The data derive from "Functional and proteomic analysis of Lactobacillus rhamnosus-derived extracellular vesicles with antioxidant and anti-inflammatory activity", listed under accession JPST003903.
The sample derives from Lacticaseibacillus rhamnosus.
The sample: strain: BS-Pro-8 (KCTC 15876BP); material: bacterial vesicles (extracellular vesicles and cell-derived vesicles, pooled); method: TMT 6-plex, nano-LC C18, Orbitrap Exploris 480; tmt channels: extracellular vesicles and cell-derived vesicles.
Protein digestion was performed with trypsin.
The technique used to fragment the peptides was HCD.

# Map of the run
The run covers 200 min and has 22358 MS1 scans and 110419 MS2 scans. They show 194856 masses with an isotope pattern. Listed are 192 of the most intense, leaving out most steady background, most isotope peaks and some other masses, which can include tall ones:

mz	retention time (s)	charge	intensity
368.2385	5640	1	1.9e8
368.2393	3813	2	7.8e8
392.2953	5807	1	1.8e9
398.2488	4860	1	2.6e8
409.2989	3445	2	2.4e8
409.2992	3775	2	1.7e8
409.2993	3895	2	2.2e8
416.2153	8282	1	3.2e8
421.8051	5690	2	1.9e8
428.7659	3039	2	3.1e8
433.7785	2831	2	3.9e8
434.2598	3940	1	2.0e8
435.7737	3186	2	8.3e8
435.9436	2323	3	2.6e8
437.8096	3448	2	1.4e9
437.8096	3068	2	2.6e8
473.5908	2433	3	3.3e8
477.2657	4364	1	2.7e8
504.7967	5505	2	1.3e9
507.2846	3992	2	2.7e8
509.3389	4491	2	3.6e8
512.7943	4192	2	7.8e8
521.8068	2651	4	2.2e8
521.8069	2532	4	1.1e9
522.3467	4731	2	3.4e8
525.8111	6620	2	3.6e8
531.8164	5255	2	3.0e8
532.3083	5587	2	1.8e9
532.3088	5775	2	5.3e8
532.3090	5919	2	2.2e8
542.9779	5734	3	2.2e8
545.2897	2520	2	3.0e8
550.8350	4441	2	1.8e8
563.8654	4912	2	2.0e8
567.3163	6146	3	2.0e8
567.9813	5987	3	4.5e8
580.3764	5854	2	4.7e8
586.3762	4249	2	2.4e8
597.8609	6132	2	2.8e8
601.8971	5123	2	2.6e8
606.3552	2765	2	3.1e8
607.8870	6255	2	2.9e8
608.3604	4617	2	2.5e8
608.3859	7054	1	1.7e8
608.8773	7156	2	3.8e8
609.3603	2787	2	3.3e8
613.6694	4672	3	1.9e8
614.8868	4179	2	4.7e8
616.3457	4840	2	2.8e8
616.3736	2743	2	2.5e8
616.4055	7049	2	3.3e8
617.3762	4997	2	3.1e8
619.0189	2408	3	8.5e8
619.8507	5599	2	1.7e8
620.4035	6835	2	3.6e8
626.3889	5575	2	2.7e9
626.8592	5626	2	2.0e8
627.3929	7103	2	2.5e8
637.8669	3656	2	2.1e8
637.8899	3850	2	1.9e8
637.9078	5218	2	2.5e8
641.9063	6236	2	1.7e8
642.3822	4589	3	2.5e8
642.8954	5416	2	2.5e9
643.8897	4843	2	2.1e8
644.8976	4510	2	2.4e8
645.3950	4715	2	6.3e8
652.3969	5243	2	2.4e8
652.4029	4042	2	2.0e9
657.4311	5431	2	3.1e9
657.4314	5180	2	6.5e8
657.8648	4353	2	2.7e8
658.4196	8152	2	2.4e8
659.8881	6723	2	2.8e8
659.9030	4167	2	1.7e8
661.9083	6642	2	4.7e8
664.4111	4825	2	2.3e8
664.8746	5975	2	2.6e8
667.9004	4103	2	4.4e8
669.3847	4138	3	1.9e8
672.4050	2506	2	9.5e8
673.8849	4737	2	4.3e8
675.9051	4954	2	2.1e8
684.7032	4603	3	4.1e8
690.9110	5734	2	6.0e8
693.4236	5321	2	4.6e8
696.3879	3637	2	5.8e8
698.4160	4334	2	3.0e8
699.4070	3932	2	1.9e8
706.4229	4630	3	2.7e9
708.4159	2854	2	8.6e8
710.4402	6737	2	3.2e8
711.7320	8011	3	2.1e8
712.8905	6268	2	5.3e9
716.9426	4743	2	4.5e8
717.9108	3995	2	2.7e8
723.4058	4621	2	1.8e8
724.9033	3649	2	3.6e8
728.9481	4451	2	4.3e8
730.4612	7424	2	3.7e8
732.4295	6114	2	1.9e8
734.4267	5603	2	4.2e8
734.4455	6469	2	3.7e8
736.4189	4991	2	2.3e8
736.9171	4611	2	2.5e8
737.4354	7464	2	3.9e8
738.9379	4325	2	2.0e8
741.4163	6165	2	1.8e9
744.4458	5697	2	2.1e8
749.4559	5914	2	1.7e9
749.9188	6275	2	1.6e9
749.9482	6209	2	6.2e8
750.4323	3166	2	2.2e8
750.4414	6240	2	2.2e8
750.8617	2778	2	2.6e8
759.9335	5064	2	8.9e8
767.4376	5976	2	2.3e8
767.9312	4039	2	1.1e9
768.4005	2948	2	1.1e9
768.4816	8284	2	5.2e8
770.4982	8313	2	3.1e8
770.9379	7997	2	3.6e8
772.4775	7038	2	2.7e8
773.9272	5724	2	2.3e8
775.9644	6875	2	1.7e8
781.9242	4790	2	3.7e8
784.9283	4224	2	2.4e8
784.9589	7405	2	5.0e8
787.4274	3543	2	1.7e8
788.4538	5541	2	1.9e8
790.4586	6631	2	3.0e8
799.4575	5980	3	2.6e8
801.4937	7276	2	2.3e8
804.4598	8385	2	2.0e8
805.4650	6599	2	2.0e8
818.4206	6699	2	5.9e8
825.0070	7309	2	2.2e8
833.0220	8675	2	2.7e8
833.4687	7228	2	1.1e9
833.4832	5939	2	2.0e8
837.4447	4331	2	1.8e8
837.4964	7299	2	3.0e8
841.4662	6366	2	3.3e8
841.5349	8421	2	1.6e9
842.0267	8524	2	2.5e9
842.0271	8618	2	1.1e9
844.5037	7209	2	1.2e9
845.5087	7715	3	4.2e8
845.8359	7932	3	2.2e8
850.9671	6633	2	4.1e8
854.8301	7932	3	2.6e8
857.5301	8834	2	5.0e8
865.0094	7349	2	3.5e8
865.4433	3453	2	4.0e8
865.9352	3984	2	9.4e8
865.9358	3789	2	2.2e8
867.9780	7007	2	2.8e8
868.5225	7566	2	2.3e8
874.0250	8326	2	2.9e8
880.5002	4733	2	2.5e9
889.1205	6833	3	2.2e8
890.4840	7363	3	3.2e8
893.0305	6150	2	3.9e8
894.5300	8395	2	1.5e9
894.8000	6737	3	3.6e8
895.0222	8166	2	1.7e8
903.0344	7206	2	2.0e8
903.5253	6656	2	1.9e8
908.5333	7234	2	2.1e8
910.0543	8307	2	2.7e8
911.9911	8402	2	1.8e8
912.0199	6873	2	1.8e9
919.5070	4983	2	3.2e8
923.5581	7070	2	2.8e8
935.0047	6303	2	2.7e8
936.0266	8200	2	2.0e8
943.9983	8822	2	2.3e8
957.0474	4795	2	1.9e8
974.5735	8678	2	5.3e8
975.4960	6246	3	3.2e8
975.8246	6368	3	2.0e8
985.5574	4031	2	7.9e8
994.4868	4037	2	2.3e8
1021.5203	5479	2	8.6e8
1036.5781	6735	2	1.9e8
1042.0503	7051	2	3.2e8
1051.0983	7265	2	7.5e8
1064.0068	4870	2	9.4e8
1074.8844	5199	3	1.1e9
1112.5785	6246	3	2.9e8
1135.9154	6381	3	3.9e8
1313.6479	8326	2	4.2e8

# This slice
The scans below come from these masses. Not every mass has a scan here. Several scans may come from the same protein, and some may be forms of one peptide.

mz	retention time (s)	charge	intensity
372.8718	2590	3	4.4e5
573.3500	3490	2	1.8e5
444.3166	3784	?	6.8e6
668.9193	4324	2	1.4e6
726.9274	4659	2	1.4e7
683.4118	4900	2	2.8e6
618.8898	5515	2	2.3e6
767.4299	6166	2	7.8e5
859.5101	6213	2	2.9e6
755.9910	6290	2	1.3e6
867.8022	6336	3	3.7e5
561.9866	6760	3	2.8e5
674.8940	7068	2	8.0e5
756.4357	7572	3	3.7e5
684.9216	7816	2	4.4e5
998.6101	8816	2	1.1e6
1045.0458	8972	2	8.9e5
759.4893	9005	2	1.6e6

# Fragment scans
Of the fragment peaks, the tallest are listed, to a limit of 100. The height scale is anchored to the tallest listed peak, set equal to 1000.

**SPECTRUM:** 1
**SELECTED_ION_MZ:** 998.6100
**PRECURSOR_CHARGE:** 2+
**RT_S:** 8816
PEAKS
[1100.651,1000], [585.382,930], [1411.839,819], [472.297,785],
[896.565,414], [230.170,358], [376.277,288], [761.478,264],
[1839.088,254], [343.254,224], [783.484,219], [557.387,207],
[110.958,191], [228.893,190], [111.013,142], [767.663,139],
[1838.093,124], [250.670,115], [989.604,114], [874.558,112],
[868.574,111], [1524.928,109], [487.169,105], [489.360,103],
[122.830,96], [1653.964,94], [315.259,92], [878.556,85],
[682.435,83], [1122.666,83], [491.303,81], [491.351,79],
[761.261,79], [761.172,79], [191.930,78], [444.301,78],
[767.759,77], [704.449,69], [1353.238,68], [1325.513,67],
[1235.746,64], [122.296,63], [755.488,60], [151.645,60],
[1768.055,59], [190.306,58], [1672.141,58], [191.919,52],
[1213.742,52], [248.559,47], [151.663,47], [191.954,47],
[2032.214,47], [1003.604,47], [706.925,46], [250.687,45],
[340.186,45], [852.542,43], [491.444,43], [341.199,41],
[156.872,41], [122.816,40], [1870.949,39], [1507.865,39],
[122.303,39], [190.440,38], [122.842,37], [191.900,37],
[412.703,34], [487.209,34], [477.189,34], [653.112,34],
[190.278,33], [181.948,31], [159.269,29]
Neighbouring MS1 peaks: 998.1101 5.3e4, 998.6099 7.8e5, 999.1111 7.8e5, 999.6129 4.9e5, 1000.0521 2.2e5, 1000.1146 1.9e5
Interpretation: (+229.16)-LELPTLPEIGSQLK(+229.16)
Assignment confidence: firm, 99%
Annotated peaks: 230.170 is intact tag, 315.259 is a1, 340.186 is int(ELP), 343.254 is b1, 376.277 is y1, 444.301 is a2, 472.297 is b2, 489.360 is y2, 557.387 is a3, 585.382 is b3, 682.435 is b4, 704.449 is y4, 755.488 is a5, 761.478 is y5, 783.484 is b5, 868.574 is a6, 874.558 is y6, 878.556 is b6-H2O, 896.565 is b6, 989.604 is prec-H2O++, 1003.604 is y7, 1100.651 is y8, 1122.666 is b8, 1213.742 is y9, 1235.746 is b9, 1411.839 is y11, 1507.865 is b12, 1524.928 is y12, 1653.964 is y13

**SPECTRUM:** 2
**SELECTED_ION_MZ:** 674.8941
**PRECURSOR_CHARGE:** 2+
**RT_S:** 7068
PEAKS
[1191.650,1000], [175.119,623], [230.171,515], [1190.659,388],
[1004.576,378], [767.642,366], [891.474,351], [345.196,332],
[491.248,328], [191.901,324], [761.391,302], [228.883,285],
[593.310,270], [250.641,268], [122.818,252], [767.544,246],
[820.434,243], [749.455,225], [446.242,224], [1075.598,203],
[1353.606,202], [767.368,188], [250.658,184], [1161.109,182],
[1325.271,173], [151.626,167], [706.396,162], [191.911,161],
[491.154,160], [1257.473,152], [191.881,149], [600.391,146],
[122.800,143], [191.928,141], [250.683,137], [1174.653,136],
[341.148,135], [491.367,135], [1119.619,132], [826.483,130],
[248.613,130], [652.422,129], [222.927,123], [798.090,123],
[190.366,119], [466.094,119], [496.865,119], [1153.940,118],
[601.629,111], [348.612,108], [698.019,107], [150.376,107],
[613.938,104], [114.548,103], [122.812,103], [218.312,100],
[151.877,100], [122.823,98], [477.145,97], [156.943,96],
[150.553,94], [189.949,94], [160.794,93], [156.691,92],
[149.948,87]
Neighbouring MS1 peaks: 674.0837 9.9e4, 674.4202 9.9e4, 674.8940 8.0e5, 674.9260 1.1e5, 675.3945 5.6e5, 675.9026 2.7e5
Interpretation: (+229.16)-DFTINALAVR
Assignment confidence: firm, 99%
Annotated peaks: 175.119 is y1, 230.171 is intact tag, 345.196 is b1, 593.310 is b3, 706.396 is b4, 820.434 is b5, 891.474 is b6, 1075.598 is b8, 1174.653 is b9

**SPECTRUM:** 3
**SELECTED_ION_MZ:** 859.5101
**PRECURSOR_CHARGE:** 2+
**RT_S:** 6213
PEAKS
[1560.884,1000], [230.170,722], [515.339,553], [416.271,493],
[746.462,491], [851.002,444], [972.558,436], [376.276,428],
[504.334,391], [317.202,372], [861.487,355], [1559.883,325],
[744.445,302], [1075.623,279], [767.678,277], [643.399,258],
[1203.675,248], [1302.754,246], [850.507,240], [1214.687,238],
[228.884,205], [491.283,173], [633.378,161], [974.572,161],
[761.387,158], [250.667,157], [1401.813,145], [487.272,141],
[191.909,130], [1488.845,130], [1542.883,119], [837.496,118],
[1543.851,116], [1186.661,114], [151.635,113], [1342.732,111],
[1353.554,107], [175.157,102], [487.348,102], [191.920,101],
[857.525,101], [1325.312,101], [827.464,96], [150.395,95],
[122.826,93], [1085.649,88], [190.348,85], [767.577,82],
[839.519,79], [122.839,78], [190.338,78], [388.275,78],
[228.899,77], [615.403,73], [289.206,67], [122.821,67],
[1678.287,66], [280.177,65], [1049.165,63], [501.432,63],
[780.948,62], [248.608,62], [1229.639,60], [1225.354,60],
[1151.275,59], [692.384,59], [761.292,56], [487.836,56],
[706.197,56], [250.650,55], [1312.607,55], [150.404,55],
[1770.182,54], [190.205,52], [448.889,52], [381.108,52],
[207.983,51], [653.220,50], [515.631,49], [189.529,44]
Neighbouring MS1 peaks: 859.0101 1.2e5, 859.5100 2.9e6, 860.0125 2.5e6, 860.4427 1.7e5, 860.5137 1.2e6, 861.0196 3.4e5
Interpretation: (+229.16)-SVVQTIDLEQK(+229.16)
Assignment confidence: firm, 99%
Annotated peaks: 230.170 is intact tag, 289.206 is a1, 317.202 is b1, 376.276 is y1, 388.275 is a2, 416.271 is b2, 487.348 is a3, 504.334 is y2, 515.339 is b3, 615.403 is a4, 633.378 is y3, 643.399 is b4, 744.445 is b5, 746.462 is y4, 839.519 is b6-H2O, 850.507 is prec-H2O++, 851.002 is prec-NH3++, 857.525 is b6, 861.487 is y5, 972.558 is b7, 974.572 is y6, 1075.623 is y7, 1085.649 is b8, 1186.661 is y8-NH3, 1203.675 is y8, 1214.687 is b9, 1302.754 is y9, 1342.732 is b10, 1401.813 is y10

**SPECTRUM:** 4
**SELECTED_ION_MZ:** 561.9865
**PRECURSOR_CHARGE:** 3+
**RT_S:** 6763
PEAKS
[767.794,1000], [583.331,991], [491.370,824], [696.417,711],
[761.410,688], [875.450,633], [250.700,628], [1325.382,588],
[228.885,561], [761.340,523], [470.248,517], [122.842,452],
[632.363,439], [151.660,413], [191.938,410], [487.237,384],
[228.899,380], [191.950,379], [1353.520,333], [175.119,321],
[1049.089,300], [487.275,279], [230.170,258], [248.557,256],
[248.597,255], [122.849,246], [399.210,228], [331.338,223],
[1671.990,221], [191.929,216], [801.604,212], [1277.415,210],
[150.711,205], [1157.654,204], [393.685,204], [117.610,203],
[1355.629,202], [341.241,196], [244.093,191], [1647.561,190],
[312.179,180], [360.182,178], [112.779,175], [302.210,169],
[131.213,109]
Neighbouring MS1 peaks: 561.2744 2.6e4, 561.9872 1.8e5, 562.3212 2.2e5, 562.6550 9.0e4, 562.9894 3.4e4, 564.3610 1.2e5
Interpretation: (+229.16)-MTVAENLLLASHR
Assignment confidence: firm, 99%
Annotated peaks: 175.119 is y1, 230.170 is intact tag, 312.179 is y2, 399.210 is y3, 470.248 is y4, 583.331 is y5, 632.363 is b4, 696.417 is y6, 761.410 is b5, 875.450 is b6

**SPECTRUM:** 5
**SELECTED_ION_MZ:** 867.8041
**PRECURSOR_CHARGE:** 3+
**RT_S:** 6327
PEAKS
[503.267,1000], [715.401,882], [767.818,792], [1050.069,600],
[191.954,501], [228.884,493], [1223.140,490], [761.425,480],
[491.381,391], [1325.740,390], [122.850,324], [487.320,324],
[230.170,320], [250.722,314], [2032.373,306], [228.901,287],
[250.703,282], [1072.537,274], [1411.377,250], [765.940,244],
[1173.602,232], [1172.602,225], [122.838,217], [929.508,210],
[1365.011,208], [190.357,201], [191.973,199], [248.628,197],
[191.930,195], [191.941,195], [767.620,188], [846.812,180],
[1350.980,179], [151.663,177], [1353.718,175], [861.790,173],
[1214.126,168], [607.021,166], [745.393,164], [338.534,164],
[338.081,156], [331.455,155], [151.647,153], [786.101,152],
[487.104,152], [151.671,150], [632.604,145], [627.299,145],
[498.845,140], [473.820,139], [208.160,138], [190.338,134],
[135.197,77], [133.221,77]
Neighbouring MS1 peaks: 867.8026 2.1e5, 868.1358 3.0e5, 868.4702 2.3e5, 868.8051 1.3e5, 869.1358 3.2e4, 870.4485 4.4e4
Interpretation: (+229.16)-TGN(+0.98)GLAEALDK(+229.16)PTEQLSGGQR
Assignment confidence: fair, 70%
Also possible: other [speculative, 30%]
Annotated peaks: 230.170 is intact tag, 503.267 is b3, 715.401 is y11++, 745.393 is y7, 861.790 is prec-H2O+++, 1050.069 is y18++, 1072.537 is y10, 1172.602 is b10, 1173.602 is b10 isotope

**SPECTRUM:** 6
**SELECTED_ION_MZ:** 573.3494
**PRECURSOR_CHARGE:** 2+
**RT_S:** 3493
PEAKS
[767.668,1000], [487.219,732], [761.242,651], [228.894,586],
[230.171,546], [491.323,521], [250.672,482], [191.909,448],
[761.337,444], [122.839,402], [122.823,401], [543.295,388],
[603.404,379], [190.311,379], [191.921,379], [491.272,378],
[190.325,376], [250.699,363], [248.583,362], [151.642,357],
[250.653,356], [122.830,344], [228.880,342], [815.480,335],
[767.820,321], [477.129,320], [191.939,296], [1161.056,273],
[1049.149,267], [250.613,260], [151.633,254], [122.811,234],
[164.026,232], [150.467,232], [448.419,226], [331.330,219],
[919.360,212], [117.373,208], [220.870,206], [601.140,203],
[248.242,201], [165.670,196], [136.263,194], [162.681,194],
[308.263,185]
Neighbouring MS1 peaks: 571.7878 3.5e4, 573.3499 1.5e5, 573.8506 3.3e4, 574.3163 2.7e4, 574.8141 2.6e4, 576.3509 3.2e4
Interpretation: none found

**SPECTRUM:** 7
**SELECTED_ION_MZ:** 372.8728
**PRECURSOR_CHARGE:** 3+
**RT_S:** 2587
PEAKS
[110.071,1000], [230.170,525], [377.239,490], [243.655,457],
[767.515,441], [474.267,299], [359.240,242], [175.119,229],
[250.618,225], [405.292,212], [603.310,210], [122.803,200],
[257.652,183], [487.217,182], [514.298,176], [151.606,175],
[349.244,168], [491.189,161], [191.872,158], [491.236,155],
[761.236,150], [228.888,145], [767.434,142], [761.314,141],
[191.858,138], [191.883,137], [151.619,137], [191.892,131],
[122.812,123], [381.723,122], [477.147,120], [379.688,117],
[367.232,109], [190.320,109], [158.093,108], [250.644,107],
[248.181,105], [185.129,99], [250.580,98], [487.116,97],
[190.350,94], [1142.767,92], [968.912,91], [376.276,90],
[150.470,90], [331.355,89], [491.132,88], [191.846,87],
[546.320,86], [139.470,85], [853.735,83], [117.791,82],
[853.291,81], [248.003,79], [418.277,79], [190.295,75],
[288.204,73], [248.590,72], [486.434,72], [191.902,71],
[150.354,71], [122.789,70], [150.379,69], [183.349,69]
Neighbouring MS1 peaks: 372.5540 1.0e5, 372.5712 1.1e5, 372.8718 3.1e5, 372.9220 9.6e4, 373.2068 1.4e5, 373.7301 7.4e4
Interpretation: (+229.16)-FHEDALR
Assignment confidence: firm, 99%
Annotated peaks: 110.071 is imm. H, 158.093 is y1-NH3, 175.119 is y1, 230.170 is intact tag, 257.652 is b2++, 288.204 is y2, 349.244 is a1, 359.240 is y3, 377.239 is b1, 379.688 is b4++, 474.267 is y4, 514.298 is b2, 603.310 is y5

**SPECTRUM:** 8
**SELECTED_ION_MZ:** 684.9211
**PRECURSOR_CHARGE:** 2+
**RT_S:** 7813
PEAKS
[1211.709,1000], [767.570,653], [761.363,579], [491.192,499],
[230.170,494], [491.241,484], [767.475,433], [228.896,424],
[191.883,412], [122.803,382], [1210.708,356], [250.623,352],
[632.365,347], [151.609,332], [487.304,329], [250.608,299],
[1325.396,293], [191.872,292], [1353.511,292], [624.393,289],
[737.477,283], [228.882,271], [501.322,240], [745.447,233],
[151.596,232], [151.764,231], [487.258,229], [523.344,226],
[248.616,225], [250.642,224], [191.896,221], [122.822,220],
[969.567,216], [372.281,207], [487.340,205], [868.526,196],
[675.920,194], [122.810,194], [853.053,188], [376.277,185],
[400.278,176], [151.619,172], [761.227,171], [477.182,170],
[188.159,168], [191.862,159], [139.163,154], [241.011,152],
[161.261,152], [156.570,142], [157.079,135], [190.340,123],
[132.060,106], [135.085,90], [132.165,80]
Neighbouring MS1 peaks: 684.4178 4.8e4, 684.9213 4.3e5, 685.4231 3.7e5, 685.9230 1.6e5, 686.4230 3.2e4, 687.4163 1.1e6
Interpretation: (+229.16)-GLTMLTFK(+229.16)
Assignment confidence: firm, 99%
Annotated peaks: 230.170 is intact tag, 372.281 is a2, 376.277 is y1, 400.278 is b2, 501.322 is b3, 523.344 is y2, 624.393 is y3, 632.365 is b4, 675.920 is prec-H2O++, 737.477 is y4, 745.447 is b5, 868.526 is y5, 969.567 is y6

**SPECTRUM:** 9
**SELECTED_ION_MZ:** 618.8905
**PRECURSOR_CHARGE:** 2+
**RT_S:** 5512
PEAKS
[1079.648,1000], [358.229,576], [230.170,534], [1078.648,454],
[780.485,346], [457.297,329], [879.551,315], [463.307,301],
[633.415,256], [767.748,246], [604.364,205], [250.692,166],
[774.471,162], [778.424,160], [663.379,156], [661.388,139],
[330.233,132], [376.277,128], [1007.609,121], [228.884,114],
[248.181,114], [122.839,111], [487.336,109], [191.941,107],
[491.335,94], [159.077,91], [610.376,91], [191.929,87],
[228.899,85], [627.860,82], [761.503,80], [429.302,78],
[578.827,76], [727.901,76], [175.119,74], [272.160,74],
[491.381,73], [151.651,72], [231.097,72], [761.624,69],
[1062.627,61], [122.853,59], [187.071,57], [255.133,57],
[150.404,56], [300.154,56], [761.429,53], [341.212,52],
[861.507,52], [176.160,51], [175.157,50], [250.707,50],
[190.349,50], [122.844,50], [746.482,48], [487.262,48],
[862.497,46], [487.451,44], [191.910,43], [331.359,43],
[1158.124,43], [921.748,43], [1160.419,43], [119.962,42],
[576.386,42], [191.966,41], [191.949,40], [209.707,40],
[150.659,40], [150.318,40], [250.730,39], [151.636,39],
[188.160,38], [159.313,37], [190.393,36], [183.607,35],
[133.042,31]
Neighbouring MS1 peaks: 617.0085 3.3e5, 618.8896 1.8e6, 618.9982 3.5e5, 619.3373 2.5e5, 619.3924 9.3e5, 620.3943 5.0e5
Interpretation: (+229.16)-QVFGISK(+229.16)
Assignment confidence: firm, 99%
Annotated peaks: 230.170 is intact tag, 330.233 is a1, 358.229 is b1, 376.277 is y1, 429.302 is a2, 457.297 is b2, 463.307 is y2, 576.386 is y3, 604.364 is b3, 610.376 is prec-NH3++, 633.415 is y4, 661.388 is b4, 746.482 is a5, 774.471 is b5, 780.485 is y5, 861.507 is b6, 879.551 is y6

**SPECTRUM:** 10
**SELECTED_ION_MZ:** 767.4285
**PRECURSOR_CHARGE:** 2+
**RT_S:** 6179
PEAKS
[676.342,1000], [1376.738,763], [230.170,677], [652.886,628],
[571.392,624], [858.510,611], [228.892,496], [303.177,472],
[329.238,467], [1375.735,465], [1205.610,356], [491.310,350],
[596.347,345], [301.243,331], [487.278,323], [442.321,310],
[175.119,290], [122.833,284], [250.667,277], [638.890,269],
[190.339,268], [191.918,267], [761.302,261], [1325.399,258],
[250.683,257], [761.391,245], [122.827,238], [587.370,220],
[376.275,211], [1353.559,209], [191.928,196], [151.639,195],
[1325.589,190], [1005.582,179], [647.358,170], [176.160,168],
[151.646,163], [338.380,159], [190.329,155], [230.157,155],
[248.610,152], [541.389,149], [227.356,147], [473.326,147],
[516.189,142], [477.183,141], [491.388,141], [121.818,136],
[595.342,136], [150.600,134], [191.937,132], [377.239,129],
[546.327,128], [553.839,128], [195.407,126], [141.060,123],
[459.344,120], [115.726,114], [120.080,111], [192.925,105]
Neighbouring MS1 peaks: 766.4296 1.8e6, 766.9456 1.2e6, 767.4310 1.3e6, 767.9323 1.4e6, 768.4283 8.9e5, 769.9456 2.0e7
Interpretation: (+229.16)-VLVTTDFPEQR
Assignment confidence: firm, 99%
Annotated peaks: 120.080 is imm. F, 175.119 is y1, 230.170 is intact tag, 301.243 is a1, 303.177 is y2, 329.238 is b1, 442.321 is b2, 541.389 is b3, 676.342 is y5, 858.510 is b6, 1005.582 is b7, 1205.610 is y10

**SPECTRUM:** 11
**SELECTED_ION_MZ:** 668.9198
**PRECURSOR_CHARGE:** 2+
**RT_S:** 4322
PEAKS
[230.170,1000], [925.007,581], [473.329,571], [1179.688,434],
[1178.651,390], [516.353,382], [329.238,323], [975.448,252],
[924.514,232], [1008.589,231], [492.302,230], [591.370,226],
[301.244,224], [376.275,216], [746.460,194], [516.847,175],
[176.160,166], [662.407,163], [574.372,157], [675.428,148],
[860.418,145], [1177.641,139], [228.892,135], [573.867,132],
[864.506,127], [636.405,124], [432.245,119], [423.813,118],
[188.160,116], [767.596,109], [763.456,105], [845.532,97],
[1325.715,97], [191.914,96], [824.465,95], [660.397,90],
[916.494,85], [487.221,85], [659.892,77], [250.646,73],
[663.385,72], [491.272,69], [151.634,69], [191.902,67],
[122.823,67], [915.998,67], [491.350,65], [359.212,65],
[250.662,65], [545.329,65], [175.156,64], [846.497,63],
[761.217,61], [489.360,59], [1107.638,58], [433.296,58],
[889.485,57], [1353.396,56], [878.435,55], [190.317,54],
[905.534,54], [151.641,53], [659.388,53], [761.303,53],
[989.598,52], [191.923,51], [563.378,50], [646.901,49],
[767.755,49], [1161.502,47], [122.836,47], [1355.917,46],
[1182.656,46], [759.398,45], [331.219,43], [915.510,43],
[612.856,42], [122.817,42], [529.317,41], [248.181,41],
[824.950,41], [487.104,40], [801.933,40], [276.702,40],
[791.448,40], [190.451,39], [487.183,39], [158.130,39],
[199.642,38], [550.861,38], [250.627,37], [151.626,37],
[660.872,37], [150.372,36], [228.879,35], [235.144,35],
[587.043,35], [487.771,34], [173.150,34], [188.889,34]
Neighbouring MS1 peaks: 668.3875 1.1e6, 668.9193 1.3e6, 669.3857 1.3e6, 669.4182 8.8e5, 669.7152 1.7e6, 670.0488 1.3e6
Interpretation: (+229.16)-VYVATTPK(+229.16)
Assignment confidence: firm, 99%
Annotated peaks: 230.170 is intact tag, 301.244 is a1, 329.238 is b1, 376.275 is y1, 473.329 is y2, 492.302 is b2, 563.378 is a3, 574.372 is y3, 591.370 is b3, 660.397 is prec-NH3++, 662.407 is b4, 675.428 is y4, 746.460 is y5, 763.456 is b5, 845.532 is y6, 846.497 is b6-H2O, 864.506 is b6, 1008.589 is y7

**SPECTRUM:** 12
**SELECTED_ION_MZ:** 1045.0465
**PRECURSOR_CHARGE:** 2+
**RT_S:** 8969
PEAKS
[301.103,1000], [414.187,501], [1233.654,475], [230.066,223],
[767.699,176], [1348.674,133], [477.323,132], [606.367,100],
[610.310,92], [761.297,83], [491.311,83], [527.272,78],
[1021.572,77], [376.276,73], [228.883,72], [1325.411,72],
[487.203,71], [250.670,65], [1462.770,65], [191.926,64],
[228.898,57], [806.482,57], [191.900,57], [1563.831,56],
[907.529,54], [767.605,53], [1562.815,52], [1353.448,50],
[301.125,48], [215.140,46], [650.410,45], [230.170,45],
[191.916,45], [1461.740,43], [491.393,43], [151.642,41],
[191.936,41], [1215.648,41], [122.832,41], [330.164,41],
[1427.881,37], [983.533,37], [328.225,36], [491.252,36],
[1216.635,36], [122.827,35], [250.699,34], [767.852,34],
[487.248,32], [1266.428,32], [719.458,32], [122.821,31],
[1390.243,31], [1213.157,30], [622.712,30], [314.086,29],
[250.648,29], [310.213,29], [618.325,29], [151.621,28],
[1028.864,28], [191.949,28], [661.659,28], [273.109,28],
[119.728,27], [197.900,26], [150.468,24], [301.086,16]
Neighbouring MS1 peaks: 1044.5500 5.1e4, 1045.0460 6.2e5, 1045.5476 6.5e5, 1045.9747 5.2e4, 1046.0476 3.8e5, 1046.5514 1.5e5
Interpretation: no reliable match

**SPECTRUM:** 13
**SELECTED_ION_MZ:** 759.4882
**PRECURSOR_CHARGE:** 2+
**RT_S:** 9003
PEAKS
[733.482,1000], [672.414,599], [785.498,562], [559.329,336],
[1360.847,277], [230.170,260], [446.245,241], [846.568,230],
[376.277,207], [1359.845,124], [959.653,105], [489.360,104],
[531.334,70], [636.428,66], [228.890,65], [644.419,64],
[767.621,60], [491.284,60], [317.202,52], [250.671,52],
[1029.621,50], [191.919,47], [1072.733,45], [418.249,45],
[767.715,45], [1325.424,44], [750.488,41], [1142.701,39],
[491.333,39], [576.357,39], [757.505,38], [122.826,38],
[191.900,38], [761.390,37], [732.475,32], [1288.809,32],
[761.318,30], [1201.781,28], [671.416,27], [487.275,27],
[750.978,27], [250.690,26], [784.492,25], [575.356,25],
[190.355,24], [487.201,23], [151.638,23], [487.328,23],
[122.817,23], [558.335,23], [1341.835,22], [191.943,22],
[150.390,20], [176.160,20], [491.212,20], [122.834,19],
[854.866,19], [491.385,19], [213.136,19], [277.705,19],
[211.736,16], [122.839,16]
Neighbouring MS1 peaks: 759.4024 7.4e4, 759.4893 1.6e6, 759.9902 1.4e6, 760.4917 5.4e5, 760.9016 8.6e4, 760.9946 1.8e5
Interpretation: (+229.16)-SELLLPFLK(+229.16)
Assignment confidence: firm, 99%
Annotated peaks: 230.170 is intact tag, 317.202 is b1, 376.277 is y1, 418.249 is a2, 446.245 is b2, 489.360 is y2, 531.334 is a3, 559.329 is b3, 636.428 is y3, 644.419 is a4, 672.414 is b4, 733.482 is y4, 750.488 is prec-H2O++, 750.978 is prec-NH3++, 757.505 is a5, 785.498 is b5, 846.568 is y5, 959.653 is y6, 1029.621 is b7, 1072.733 is y7, 1142.701 is b8, 1201.781 is y8

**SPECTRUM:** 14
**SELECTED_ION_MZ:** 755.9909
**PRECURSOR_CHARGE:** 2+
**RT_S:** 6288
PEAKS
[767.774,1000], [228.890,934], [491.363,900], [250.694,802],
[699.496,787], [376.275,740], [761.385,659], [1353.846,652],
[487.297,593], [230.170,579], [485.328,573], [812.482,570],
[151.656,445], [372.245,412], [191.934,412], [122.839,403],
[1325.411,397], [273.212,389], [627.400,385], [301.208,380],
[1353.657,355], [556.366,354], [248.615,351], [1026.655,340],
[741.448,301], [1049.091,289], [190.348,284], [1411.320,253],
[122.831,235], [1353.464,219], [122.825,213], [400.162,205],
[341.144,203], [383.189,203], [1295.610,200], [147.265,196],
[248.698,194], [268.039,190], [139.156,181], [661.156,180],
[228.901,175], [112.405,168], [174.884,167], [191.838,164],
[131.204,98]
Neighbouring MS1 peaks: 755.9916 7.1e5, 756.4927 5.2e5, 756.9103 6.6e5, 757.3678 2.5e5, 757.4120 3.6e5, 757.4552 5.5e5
Interpretation: (+229.16)-AAIAANAPLLK(+229.16)
Assignment confidence: firm, 99%
Annotated peaks: 230.170 is intact tag, 273.212 is a1, 301.208 is b1, 372.245 is b2, 376.275 is y1, 485.328 is b3, 556.366 is b4, 627.400 is b5, 699.496 is y4, 741.448 is b6, 812.482 is b7, 1026.655 is y8

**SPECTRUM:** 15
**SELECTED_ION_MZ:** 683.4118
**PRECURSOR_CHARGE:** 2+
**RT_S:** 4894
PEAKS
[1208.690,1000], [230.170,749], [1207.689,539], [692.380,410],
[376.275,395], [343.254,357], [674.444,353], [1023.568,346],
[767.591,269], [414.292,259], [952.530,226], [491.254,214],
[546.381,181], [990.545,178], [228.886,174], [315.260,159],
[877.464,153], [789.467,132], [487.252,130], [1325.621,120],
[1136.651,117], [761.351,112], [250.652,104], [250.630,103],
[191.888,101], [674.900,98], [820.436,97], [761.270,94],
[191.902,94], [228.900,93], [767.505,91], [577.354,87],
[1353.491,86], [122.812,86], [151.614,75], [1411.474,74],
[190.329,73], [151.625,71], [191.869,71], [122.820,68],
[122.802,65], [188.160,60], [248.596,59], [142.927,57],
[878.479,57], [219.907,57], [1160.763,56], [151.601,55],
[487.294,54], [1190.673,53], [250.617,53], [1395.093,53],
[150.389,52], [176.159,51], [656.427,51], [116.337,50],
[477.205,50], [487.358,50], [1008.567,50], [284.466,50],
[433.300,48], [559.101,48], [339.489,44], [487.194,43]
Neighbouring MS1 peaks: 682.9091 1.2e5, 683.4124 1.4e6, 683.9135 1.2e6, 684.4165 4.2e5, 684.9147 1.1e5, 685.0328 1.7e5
Interpretation: (+229.16)-LAYDQGIK(+229.16)
Assignment confidence: firm, 99%
Annotated peaks: 230.170 is intact tag, 315.260 is a1, 343.254 is b1, 376.275 is y1, 414.292 is b2, 546.381 is y3, 577.354 is b3, 656.427 is y4-H2O, 674.444 is y4, 674.900 is prec-NH3++, 692.380 is b4, 789.467 is y5, 820.436 is b5, 877.464 is b6, 952.530 is y6, 990.545 is b7, 1023.568 is y7

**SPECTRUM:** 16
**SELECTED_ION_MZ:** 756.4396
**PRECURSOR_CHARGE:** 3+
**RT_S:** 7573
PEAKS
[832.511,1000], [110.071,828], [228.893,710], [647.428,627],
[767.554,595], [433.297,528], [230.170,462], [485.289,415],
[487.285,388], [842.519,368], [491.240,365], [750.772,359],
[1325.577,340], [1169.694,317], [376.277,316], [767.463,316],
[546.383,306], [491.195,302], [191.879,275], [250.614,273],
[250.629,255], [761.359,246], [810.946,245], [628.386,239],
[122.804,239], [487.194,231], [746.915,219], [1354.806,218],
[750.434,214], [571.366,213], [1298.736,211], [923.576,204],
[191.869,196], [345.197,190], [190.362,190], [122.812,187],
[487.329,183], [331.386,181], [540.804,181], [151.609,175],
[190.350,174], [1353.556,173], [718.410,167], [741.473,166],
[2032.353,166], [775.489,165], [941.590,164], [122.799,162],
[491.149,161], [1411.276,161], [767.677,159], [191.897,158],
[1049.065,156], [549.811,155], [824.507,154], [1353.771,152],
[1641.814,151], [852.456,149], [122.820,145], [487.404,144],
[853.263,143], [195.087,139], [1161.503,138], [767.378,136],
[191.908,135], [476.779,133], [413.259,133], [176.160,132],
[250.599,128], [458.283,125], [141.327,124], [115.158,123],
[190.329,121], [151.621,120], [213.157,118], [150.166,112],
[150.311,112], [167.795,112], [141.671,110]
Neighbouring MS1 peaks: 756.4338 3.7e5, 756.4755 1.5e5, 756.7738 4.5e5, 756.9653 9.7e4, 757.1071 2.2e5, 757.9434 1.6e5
Interpretation: (+229.16)-DIIGLTVIDEHGQTLGK(+229.16)
Assignment confidence: firm, 99%
Annotated peaks: 110.071 is imm. H, 195.087 is int(HG), 230.170 is intact tag, 345.197 is b1, 376.277 is y1, 433.297 is y2, 458.283 is b2, 476.779 is y7-NH3++, 485.289 is y7++, 540.804 is y8-H2O++, 546.383 is y3, 549.811 is y8++, 571.366 is b3, 628.386 is b4, 647.428 is y4, 718.410 is b11++, 741.473 is b5, 746.915 is b12++, 750.434 is prec-H2O+++, 750.772 is prec-H2O+++ isotope, 775.489 is y5, 810.946 is b13++, 824.507 is b6-H2O, 832.511 is y6, 842.519 is b6, 852.456 is b14-H2O++, 923.576 is b7-H2O, 941.590 is b7, 1169.694 is b9, 1298.736 is b10

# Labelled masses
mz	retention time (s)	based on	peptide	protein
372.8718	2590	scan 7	(+229.16)-FHEDALR	cca
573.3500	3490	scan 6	unlabelled	-
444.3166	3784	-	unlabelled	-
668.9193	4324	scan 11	(+229.16)-VYVATTPK(+229.16)	rimM
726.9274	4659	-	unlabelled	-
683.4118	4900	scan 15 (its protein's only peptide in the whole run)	(+229.16)-LAYDQGIK(+229.16)	sdaAB (rests on one peptide)
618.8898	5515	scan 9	(+229.16)-QVFGISK(+229.16)	DNA-binding protein (A0AAC9LWA6)
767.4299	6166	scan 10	(+229.16)-VLVTTDFPEQR	rimM
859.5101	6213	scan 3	(+229.16)-SVVQTIDLEQK(+229.16)	rimM
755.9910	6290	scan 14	(+229.16)-AAIAANAPLLK(+229.16)	cca
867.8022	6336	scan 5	(+229.16)-TGN(+0.98)GLAEALDK(+229.16)PTEQLSGGQR (uncertain)	ATP-binding cassette domain-containing protein (A0A0J6XHE4), if the peptide is right
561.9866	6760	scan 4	(+229.16)-MTVAENLLLASHR	ATP-binding cassette domain-containing protein (A0A0J6XHE4)
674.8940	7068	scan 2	(+229.16)-DFTINALAVR	cca
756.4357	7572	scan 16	(+229.16)-DIIGLTVIDEHGQTLGK(+229.16)	rimM
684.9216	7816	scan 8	(+229.16)-GLTMLTFK(+229.16)	rimM
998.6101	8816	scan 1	(+229.16)-LELPTLPEIGSQLK(+229.16)	DNA-binding protein (A0AAC9LWA6)
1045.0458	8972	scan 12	unlabelled	-
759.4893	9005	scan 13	(+229.16)-SELLLPFLK(+229.16)	rimM

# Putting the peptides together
- Scans 1 and 9: 2 peptides of DNA-binding protein (BWR10_06575, A0AAC9LWA6). These scans cover residues 34-47 and 252-258 of its 294 residues.
- Scans 2, 7 and 14: 3 peptides of CCA-adding enzyme (cca, A0AB74ID47). These scans cover residues 117-126, 156-162 and 183-193 of its 398 residues.
- Scans 3, 8, 10, 11, 13 and 16: 6 peptides of Ribosome maturation factor RimM (rimM, A0A0J6V3V9). These scans cover residues 22-32, 39-46, 59-66, 101-117 and 138-157 of its 172 residues.